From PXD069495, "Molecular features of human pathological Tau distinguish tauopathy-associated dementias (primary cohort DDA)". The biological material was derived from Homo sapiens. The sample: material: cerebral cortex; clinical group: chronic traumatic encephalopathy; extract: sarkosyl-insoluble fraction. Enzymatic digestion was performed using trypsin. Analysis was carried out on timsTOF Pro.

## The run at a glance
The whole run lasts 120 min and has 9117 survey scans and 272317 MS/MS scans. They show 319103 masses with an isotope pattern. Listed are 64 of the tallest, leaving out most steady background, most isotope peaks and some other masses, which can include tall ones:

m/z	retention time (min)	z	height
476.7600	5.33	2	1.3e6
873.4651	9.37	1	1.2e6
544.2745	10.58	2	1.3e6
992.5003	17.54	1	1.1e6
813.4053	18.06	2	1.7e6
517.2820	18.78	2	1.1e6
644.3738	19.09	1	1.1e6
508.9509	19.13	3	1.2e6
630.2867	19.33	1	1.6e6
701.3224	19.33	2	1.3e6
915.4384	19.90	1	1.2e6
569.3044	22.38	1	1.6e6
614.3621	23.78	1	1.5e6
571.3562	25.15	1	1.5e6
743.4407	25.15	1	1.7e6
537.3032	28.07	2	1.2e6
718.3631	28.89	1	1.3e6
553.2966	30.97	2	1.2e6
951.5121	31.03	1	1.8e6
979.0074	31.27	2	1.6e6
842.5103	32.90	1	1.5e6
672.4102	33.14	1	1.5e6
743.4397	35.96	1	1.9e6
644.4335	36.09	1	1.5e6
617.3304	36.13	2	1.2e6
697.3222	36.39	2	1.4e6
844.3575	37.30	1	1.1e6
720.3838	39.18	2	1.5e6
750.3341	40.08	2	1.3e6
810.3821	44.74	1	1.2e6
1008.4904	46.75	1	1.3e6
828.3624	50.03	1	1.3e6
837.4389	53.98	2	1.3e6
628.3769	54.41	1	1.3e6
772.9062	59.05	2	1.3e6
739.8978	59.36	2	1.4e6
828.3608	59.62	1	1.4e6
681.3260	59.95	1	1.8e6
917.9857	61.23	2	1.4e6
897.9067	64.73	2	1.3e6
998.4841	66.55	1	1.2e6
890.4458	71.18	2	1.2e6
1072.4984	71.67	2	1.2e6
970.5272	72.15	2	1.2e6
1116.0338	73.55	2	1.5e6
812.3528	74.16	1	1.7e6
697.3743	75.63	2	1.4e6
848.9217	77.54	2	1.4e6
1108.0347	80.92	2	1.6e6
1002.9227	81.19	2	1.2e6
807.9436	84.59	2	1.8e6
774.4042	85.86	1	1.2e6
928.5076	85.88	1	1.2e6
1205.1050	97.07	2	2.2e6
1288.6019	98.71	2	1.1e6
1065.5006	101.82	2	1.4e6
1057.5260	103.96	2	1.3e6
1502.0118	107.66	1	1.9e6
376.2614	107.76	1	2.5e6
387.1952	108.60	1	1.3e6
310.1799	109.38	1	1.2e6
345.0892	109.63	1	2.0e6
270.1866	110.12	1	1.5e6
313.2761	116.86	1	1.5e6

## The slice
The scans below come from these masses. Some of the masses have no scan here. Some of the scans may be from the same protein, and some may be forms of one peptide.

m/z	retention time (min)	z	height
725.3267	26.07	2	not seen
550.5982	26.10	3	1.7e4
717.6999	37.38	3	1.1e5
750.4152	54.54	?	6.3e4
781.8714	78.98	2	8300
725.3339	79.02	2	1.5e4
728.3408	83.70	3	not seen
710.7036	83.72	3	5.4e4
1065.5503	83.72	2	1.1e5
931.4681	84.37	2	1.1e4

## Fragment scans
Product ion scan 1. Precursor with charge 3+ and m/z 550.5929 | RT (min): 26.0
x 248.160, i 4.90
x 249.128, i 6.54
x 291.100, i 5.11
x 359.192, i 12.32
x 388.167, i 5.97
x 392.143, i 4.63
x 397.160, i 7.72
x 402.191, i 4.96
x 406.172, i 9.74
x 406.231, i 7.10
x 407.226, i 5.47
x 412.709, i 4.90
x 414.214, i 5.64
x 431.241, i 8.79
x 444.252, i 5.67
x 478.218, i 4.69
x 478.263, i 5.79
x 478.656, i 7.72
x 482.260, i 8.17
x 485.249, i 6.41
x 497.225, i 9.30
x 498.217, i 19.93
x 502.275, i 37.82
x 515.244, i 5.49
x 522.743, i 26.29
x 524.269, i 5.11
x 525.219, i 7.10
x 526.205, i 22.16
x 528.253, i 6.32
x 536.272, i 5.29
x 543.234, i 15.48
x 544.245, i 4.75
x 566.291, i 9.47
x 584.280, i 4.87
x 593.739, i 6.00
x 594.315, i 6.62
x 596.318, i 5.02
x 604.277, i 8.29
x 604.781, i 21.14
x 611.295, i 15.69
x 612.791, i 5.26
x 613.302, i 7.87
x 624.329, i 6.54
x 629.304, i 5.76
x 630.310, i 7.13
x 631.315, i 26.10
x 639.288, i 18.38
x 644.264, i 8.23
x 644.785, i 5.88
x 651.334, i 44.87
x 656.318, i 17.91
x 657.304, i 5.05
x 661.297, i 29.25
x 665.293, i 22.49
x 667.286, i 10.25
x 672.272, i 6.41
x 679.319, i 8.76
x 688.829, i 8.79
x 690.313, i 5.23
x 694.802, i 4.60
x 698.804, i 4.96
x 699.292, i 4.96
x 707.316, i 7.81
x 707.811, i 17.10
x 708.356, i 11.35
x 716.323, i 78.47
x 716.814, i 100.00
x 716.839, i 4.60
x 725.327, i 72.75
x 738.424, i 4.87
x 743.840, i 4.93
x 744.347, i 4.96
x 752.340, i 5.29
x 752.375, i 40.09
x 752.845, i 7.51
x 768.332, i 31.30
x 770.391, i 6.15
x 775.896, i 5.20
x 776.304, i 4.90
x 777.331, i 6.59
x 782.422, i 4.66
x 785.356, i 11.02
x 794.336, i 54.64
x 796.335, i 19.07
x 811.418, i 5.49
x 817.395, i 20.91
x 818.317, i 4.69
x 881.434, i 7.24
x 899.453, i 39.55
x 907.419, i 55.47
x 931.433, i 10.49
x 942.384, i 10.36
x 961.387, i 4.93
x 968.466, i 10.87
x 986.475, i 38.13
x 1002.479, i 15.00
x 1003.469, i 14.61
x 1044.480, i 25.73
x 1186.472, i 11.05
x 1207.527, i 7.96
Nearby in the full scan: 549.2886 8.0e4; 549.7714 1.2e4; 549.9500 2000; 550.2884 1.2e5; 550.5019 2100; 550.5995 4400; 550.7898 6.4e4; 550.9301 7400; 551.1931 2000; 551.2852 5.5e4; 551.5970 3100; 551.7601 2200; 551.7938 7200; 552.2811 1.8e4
Peaks accounted for:
- 248.16: y2
- 359.19: y3-H2O
- 406.17: internal QNY
- 414.21: internal YHL
- 522.74: y8++
- 528.25: internal NYHL
- 543.23: internal QNYH
- 604.28: y9++
- 661.30: y10++
- 665.29: y5
- 716.32: y11-H2O++
- 716.81: y11-NH3++
- 725.33: y11++
- 794.34: y6
- 907.42: y7
- 1044.48: y8
Possible identities: {"SIQNYHLEC[Propionamide]NETK": 0.99}
From: Spectrin beta chain, non-erythrocytic 1 (SPTBN1, Q01082)

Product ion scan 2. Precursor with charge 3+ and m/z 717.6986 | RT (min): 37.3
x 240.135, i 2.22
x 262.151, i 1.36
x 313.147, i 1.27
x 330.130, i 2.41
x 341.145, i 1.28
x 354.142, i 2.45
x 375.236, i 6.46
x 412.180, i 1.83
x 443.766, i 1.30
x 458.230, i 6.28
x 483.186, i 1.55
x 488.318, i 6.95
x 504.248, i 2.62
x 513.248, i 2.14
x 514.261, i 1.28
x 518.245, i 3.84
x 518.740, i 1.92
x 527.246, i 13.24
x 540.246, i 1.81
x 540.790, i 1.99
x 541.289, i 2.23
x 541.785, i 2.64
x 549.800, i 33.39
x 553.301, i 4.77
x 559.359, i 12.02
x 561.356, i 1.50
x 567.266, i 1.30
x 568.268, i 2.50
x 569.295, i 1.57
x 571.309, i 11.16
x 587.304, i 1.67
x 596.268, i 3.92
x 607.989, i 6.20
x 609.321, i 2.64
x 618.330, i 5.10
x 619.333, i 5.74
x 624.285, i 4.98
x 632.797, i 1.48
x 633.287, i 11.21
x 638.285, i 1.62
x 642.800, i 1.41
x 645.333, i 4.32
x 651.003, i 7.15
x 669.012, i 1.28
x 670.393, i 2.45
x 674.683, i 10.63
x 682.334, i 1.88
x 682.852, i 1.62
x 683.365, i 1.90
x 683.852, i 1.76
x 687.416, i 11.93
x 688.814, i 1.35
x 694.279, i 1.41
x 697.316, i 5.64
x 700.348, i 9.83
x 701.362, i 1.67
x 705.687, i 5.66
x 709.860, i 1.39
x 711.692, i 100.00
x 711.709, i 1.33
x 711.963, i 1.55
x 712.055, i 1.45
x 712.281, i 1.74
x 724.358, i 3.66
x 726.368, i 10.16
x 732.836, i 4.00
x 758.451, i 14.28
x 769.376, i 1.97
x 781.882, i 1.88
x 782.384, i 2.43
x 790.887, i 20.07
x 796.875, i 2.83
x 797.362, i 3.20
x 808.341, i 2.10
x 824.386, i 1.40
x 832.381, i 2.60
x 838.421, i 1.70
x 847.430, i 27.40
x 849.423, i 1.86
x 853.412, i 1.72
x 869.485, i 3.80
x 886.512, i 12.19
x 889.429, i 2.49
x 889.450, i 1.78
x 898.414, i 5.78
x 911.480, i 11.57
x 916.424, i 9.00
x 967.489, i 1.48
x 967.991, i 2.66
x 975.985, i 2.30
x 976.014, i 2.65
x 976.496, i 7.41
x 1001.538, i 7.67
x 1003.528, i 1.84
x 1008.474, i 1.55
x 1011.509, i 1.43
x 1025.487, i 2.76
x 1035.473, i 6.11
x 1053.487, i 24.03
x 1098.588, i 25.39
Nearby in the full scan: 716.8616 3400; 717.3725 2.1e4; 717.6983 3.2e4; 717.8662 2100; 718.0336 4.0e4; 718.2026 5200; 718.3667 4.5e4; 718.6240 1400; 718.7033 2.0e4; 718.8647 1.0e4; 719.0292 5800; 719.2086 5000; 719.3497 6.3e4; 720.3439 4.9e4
Peaks accounted for:
- 262.15: y2
- 330.13: b3
- 341.15: internal PDQ
- 354.14: internal SEH
- 375.24: y3
- 412.18: internal PDQA
- 443.77: y8++
- 458.23: b4
- 483.19: internal ESEH
- 488.32: y4
- 518.25: b9-H2O++
- 518.74: b9-NH3++
- 527.25: b9++
- 540.25: internal PDQAQ
- 540.79: y10-H2O++
- 541.29: y10-NH3++
- 541.79: y10-NH3++ M+1
- 549.80: y10++
- 553.30: b5-H2O
- 559.36: y5
- 567.27: b10-NH3++
- 571.31: b5
- 607.99: y16+++
- 609.32: y11-H2O++
- 618.33: y11++
- 624.29: b11-H2O++
- 633.29: b11++
- 651.00: y17+++
- 670.39: y6-NH3
- 674.68: y18+++
- 682.33: b6-H2O
- 682.85: y12++
- 687.42: y6
- 697.32: b12++
- 700.35: b6
- 711.69: precursor-H2O+++
- 726.37: y13++
- 732.84: b13++
- 758.45: y7
- 769.38: b7-H2O
- 781.88: y14-H2O++
- 782.38: y14-NH3++
- 790.89: y14++
- 796.88: b14++
- 832.38: b15++
- 838.42: y15-H2O++
- 847.43: y15++
- 869.49: y8-NH3
- 886.51: y8
- 898.41: b8-H2O
- 911.48: y16++
- 916.42: b8
- 967.49: y17-NH3++
- 967.99: y17-NH3++ M+1
- 975.99: y17++
- 1001.54: y9
- 1011.51: y18++
- 1025.49: a9
- 1035.47: b9-H2O
- 1053.49: b9
- 1098.59: y10
Possible identities: {"EAEKLESEHPDQAQAILSR": 0.99}
From: Spectrin beta chain, non-erythrocytic 1 (SPTBN1, Q01082)

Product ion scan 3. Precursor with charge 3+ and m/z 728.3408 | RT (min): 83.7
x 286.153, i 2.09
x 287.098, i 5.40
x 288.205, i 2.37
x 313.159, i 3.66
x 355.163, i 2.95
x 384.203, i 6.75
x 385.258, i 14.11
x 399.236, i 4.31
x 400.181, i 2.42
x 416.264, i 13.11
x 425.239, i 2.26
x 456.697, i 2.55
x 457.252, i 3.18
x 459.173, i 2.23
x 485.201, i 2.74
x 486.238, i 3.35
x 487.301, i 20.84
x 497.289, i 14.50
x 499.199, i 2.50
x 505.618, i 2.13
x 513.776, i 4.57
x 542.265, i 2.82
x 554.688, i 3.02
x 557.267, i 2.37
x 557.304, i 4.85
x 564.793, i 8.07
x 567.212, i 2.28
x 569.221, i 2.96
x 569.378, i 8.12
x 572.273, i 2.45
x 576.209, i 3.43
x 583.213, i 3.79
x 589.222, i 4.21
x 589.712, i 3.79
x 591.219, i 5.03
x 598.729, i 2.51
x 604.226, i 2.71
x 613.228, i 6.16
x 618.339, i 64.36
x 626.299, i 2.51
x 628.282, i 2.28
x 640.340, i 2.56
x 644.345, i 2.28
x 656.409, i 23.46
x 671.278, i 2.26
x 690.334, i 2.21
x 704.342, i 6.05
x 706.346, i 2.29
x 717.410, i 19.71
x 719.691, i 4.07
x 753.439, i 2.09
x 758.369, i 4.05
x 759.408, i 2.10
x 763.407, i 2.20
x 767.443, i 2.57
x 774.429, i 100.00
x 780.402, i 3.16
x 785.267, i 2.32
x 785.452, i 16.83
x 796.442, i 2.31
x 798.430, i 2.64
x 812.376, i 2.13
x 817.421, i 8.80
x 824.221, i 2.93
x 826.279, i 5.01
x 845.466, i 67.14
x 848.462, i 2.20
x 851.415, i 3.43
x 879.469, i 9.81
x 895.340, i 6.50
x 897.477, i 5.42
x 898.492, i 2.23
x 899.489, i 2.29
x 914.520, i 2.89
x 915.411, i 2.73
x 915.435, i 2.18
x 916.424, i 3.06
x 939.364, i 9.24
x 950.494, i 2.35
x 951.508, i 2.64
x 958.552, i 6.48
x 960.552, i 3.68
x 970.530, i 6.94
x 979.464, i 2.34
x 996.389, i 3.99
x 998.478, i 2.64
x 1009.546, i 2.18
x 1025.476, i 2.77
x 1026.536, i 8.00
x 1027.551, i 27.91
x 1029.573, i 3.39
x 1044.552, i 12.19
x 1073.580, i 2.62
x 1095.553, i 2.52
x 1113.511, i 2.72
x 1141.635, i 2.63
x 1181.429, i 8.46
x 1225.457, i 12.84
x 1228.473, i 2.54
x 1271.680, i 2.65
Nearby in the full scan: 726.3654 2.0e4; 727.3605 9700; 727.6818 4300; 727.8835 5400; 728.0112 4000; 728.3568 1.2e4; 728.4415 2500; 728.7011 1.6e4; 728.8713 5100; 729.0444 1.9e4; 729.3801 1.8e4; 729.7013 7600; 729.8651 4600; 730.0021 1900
Peaks accounted for:
- 286.15: y2-NH3
- 287.10: internal GND
- 399.24: y3-NH3
- 400.18: internal LGND
- 416.26: y3
- 487.30: y4
- 618.34: y5
- 640.34: b6-H2O
- 717.41: y6
- 774.43: y7
- 826.28: b7
- 845.47: y8
- 939.36: b8
- 958.55: y9
- 996.39: b9
- 1073.58: y10
- 1225.46: b11
Possible identities: {"VIESTQDLGNDLAGVMALQR, carrying an iron(III) ion in place of three protons (+52.911 Da) at an undetermined site": 0.90}
From: Spectrin beta chain, non-erythrocytic 1 (SPTBN1, Q01082)

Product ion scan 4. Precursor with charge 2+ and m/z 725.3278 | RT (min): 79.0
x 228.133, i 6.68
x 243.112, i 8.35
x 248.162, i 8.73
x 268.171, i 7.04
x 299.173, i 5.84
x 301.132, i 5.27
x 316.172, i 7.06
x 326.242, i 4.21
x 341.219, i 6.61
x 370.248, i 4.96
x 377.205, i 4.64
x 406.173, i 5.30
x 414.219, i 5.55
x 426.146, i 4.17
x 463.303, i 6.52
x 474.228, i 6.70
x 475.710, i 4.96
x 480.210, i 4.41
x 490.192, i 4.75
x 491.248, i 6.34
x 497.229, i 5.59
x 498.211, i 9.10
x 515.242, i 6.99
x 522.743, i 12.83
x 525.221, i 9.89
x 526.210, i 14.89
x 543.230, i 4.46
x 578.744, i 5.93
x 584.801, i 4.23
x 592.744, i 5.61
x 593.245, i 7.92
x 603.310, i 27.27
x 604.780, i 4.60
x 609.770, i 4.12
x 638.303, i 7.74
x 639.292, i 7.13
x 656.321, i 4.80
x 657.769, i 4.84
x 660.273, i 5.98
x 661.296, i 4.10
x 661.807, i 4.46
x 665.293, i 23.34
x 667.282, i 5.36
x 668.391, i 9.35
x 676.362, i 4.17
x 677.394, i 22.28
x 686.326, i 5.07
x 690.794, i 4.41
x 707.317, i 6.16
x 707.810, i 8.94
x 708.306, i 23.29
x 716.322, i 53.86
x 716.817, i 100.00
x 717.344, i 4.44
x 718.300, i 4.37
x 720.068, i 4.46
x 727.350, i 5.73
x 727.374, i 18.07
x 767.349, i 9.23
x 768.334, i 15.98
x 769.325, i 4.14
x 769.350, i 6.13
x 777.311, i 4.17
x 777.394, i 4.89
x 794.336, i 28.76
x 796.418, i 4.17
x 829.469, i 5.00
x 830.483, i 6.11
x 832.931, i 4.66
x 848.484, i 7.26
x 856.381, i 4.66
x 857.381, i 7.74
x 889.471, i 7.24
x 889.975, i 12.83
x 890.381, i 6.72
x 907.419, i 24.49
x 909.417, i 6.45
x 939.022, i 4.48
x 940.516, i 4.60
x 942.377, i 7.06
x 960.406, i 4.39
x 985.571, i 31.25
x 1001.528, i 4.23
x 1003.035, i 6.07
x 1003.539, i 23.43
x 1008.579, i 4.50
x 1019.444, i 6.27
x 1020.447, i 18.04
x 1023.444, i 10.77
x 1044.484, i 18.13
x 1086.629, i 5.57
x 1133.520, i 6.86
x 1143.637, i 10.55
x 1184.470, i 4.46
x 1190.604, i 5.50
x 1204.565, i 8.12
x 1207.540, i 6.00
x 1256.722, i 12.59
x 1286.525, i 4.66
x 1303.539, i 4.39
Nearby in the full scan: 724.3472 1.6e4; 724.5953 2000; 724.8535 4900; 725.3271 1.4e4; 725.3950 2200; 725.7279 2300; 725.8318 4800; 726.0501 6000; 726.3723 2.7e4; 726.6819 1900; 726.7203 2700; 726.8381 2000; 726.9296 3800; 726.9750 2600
Compared with scan 1, the neutral mass is about 200.12 Da lighter. Recurring here: scan 1's y2, y5, y6, y7, y8, y8++ and y10++.
Peaks accounted for:
- 243.11: b2
- 248.16: y2
- 301.13: internal YH
- 377.21: y3
- 406.17: b3
- 474.23: y4-NH3
- 480.21: b7++
- 491.25: y4
- 522.74: y8++
- 525.22: b4-H2O
- 526.21: b4-NH3
- 543.23: b4
- 592.74: b9-H2O++
- 593.25: b9-NH3++
- 638.30: b5-H2O
- 639.29: b5-NH3
- 656.32: b5
- 661.30: y10++
- 665.29: y5
- 716.32: precursor-H2O++
- 716.82: precursor-NH3++
- 767.35: b6-H2O
- 768.33: b6-NH3
- 777.31: y6-NH3
- 794.34: y6
- 890.38: y7-NH3
- 907.42: y7
- 942.38: b7-NH3
- 1044.48: y8
- 1184.47: b9-H2O
- 1207.54: y9
- 1286.53: b10-NH3
- 1303.54: b10
Possible identities: {"QNYHLEC[Propionamide]NETK": 0.99}
From: Spectrin beta chain, non-erythrocytic 1 (SPTBN1, Q01082)

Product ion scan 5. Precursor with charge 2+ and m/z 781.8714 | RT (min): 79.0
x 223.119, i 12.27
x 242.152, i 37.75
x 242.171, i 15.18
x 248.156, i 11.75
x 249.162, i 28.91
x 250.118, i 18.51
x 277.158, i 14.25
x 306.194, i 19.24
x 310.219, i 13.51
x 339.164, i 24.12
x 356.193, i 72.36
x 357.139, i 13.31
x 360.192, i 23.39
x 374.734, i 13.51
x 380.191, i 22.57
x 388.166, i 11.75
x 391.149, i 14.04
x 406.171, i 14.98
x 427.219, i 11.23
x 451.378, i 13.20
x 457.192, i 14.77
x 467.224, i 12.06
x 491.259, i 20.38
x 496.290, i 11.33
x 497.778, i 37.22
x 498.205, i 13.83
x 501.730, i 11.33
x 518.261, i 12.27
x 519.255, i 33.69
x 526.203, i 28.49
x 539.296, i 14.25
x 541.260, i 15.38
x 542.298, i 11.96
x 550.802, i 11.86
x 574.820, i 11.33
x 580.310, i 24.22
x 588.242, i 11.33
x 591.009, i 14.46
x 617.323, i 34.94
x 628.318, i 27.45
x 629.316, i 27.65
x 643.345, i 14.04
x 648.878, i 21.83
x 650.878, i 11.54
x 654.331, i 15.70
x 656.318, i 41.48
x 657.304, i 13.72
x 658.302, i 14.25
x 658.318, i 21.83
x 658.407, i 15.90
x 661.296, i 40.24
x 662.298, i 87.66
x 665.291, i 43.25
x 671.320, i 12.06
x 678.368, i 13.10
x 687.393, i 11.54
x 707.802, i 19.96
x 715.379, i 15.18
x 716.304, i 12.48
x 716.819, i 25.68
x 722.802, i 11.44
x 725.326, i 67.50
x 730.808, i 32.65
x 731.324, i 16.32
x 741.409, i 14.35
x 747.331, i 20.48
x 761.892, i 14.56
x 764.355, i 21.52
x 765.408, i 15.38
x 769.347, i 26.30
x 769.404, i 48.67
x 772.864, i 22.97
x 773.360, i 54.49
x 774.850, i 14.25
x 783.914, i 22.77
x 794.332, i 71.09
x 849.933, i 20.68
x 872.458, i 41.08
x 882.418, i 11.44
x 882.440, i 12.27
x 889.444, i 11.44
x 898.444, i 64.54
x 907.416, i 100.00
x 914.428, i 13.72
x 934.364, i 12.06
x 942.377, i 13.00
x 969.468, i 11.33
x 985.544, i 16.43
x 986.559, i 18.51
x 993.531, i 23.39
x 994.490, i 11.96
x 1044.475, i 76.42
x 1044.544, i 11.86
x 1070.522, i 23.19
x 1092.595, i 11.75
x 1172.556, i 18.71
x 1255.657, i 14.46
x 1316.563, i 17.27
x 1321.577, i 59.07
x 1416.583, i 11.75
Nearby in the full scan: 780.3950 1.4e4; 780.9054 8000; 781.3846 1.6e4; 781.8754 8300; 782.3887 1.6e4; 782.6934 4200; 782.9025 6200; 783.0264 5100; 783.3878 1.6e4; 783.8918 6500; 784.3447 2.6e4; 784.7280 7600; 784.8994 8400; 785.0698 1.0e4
Compared with scan 1, the neutral mass is about 87.03 Da lighter. Recurring here: scan 1's y2, y5, y6, y7, y8, y10++ and y11++.
Peaks accounted for:
- 242.15: b2
- 248.16: y2
- 339.16: b3-NH3
- 356.19: b3
- 380.19: internal HLE
- 406.17: internal QNY
- 491.26: a4
- 519.26: b4
- 628.32: a5
- 656.32: b5
- 658.30: b10++
- 661.30: y10++
- 665.29: y5
- 716.82: y11-NH3++
- 725.33: y11++
- 741.41: a6
- 769.40: b6
- 772.86: precursor-H2O++
- 773.36: precursor-NH3++
- 794.33: y6
- 898.44: b7
- 907.42: y7
- 1044.48: y8
- 1321.58: y10
Possible identities: {"IQNYHLEC[Propionamide]NETK": 0.99}
From: Spectrin beta chain, non-erythrocytic 1 (SPTBN1, Q01082)

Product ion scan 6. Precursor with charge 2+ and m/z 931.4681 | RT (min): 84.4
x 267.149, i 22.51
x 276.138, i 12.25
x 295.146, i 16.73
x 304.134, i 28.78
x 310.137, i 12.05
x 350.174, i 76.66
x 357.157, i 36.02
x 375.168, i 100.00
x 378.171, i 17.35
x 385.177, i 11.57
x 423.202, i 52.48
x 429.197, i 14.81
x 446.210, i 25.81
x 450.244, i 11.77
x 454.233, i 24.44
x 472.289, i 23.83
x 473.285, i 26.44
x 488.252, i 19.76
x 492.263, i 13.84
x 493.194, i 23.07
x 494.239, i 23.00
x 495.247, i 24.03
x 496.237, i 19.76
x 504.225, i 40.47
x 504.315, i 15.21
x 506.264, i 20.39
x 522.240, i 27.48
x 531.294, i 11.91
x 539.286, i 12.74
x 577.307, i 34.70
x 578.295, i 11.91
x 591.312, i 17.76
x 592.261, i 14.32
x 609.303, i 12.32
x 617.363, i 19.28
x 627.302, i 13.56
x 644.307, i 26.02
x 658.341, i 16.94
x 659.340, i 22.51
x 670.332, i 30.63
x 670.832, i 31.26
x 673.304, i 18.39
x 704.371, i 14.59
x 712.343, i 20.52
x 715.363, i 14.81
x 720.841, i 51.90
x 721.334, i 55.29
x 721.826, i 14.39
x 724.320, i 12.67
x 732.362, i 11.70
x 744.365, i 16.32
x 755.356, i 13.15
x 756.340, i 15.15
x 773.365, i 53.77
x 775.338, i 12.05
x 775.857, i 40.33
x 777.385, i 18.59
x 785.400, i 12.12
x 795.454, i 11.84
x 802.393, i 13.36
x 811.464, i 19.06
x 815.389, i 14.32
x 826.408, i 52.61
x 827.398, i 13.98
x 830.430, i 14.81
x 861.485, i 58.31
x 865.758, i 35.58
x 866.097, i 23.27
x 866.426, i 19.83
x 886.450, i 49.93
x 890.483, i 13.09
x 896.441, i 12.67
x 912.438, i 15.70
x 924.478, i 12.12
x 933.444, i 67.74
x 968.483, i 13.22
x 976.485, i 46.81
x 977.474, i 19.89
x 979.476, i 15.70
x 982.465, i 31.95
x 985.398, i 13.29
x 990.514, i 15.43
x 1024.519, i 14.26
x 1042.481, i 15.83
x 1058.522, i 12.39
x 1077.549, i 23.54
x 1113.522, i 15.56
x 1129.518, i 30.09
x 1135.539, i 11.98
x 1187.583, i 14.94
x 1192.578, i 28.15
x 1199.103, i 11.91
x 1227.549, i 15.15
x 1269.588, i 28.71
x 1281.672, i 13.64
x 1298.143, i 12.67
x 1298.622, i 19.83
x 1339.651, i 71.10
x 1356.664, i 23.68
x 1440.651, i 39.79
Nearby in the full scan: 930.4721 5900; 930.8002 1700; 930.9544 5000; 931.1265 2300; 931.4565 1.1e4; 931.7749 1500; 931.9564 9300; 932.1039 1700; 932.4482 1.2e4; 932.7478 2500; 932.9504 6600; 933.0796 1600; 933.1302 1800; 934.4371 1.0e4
Peaks accounted for:
- 350.17: y3
- 506.26: y5
- 577.31: y6
- 658.34: b6
- 755.36: b7-H2O
- 756.34: b7-NH3
- 773.37: b7
- 886.45: b8
- 976.49: y10
- 1356.66: b13
Possible identities: {"VIESTQDLGNDLAGVM[Oxidation]AL": 0.90}
From: Spectrin beta chain, non-erythrocytic 1 (SPTBN1, Q01082)

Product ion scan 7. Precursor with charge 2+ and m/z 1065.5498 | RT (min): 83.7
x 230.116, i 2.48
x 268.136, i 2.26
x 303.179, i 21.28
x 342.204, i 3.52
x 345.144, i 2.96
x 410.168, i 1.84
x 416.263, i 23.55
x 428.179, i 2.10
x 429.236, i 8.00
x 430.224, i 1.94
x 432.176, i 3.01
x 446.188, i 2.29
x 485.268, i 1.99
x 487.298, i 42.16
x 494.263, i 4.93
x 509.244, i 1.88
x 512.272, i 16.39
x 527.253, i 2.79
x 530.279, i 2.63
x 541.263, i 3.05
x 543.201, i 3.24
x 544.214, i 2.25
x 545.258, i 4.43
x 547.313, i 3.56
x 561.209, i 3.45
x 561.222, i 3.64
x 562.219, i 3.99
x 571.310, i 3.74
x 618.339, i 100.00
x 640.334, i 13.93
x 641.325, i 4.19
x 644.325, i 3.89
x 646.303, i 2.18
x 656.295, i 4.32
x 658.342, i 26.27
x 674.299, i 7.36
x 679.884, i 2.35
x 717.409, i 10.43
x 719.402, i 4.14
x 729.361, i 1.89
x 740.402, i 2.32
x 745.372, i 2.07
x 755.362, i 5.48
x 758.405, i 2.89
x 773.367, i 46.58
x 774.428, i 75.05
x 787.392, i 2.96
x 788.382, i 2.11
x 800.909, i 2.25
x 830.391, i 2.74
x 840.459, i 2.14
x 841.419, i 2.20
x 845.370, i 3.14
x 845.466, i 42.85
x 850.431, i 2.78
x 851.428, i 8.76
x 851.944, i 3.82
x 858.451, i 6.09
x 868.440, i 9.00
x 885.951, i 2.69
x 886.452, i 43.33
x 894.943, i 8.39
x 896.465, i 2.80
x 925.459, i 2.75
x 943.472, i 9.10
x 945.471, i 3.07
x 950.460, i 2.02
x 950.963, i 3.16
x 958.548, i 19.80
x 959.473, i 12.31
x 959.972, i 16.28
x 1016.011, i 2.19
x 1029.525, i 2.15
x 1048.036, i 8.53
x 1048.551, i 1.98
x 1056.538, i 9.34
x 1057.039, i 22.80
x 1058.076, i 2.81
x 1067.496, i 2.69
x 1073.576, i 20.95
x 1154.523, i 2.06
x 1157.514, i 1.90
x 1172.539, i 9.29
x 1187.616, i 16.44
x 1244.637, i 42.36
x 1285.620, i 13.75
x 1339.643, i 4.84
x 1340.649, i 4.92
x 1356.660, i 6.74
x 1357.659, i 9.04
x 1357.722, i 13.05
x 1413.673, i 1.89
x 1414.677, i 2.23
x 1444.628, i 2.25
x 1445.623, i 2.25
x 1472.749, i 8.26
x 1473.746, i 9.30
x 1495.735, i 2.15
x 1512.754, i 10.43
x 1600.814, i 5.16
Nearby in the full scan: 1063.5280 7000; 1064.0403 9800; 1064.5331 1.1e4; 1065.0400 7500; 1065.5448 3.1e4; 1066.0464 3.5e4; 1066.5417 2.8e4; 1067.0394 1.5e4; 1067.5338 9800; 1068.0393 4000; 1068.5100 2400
Relative to scan 3, this peptide measures about 52.92 Da lighter. The peaks in common include scan 3's y3, y4, y5, y6, y7, y8, y9 and y10. Moved by the same mass: that scan's b7 to 773.37, b8 to 886.45, b9 to 943.47, b11 to 1172.54.
Peaks accounted for:
- 303.18: y2
- 342.20: b3
- 416.26: y3
- 429.24: b4
- 446.19: internal ESTQ
- 487.30: y4
- 512.27: b5-H2O
- 530.28: b5
- 618.34: y5
- 640.33: b6-H2O
- 658.34: b6
- 717.41: y6
- 745.37: a7
- 755.36: b7-H2O
- 773.37: b7
- 774.43: y7
- 800.91: y15++
- 845.47: y8
- 851.43: y16++
- 858.45: a8
- 868.44: b8-H2O
- 885.95: y17-H2O++
- 886.45: b8
- 894.94: y17++
- 925.46: b9-H2O
- 943.47: b9
- 950.46: y18-H2O++
- 950.96: y18-NH3++
- 958.55: y9
- 959.47: y18++
- 959.97: y18++ M+1
- 1016.01: y19++
- 1056.54: precursor-H2O++
- 1057.04: precursor-NH3++
- 1073.58: y10
- 1154.52: b11-H2O
- 1172.54: b11
- 1187.62: y11
- 1244.64: y12
- 1285.62: b12
- 1339.64: b13-NH3
- 1340.65: b13-NH3 M+1
- 1356.66: b13
- 1357.66: b13 M+1
- 1357.72: y13
- 1413.67: b14
- 1414.68: b14 M+1
- 1472.75: y14
- 1473.75: y14 M+1
- 1495.74: b15-NH3
- 1512.75: b15
- 1600.81: y15
Possible identities: {"VIESTQDLGNDLAGVMALQR": 0.99}
From: Spectrin beta chain, non-erythrocytic 1 (SPTBN1, Q01082)

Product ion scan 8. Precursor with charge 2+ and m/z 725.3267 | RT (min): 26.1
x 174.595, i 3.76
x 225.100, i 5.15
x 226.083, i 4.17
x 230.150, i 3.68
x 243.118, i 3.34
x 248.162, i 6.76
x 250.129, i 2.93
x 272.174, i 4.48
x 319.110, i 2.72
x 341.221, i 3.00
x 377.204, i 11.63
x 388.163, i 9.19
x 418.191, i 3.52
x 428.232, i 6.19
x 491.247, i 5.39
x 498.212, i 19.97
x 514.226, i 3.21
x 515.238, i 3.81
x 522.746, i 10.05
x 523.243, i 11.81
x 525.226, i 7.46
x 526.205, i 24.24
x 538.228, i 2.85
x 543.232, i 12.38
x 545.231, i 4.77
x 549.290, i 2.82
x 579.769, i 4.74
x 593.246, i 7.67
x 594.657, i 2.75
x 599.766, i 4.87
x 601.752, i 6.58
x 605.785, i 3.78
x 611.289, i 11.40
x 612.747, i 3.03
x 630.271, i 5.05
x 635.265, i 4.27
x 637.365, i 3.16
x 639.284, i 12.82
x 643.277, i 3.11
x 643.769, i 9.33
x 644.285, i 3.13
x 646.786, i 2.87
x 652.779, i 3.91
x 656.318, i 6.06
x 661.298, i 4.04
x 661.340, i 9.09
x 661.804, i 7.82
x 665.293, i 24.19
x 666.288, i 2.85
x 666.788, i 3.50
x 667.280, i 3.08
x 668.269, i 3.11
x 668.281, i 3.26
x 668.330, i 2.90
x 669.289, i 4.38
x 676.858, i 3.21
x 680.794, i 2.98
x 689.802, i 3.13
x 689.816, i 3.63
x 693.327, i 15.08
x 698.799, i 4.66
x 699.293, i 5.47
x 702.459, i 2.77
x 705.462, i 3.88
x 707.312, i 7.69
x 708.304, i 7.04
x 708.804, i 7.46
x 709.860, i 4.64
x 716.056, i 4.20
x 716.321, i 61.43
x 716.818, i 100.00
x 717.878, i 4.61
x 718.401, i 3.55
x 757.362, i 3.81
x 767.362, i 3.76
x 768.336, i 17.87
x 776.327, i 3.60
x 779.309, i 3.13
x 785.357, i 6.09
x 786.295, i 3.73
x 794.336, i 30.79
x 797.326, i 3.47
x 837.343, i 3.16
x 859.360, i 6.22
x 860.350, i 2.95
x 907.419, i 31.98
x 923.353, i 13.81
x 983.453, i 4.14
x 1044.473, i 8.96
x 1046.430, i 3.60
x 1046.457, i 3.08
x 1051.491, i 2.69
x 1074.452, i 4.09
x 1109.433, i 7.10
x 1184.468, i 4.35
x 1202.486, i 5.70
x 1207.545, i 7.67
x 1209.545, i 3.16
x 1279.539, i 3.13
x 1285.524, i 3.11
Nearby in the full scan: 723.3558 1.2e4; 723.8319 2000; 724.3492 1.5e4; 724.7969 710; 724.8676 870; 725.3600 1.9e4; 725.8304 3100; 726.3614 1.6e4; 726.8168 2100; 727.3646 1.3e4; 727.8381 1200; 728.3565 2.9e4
The same precursor as scan 4, but 53 min earlier. Shared peaks include that scan's y4, y5, y6, y7, y8, y8++, y9 and y10++.
Peaks accounted for:
- 225.10: b2-H2O
- 226.08: b2-NH3
- 230.15: y2-H2O
- 248.16: y2
- 377.20: y3
- 388.16: b3-H2O
- 491.25: y4
- 514.23: y8-NH3++
- 515.24: a4
- 522.75: y8++
- 523.24: y8++ M+1
- 525.23: b4-H2O
- 526.21: b4-NH3
- 543.23: b4
- 601.75: b9++
- 639.28: b5-NH3
- 643.28: b10-H2O++
- 652.78: y10-NH3++
- 656.32: b5
- 661.30: y10++
- 665.29: y5
- 716.32: precursor-H2O++
- 716.82: precursor-NH3++
- 757.36: a6
- 768.34: b6-NH3
- 776.33: y6-H2O
- 785.36: b6
- 794.34: y6
- 907.42: y7
- 1044.47: y8
- 1184.47: b9-H2O
- 1202.49: b9
- 1207.55: y9
- 1285.52: b10-H2O
Possible identities: {"QNYHLEC[Propionamide]NETK": 0.99}
From: Spectrin beta chain, non-erythrocytic 1 (SPTBN1, Q01082)

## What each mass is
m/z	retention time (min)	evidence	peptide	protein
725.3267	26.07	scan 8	QNYHLEC[Propionamide]NETK	SPTBN1
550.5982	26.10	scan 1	SIQNYHLEC[Propionamide]NETK	SPTBN1
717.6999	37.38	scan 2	EAEKLESEHPDQAQAILSR	SPTBN1
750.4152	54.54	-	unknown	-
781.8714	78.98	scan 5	IQNYHLEC[Propionamide]NETK	SPTBN1
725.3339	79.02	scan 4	QNYHLEC[Propionamide]NETK	SPTBN1
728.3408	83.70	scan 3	VIESTQDLGNDLAGVMALQR, carrying an iron(III) ion in place of three protons (+52.911 Da) at an undetermined site	SPTBN1
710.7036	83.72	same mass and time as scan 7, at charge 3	VIESTQDLGNDLAGVMALQR	SPTBN1
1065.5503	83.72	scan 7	VIESTQDLGNDLAGVMALQR	SPTBN1
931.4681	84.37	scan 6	VIESTQDLGNDLAGVM[Oxidation]AL	SPTBN1

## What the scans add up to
- Scans 1, 2, 3, 4, 5, 6, 7 and 8: 6 peptides of Spectrin beta chain, non-erythrocytic 1 (SPTBN1, Q01082). These scans cover residues 956-968, 977-996 and 1018-1036 of its 2364 residues.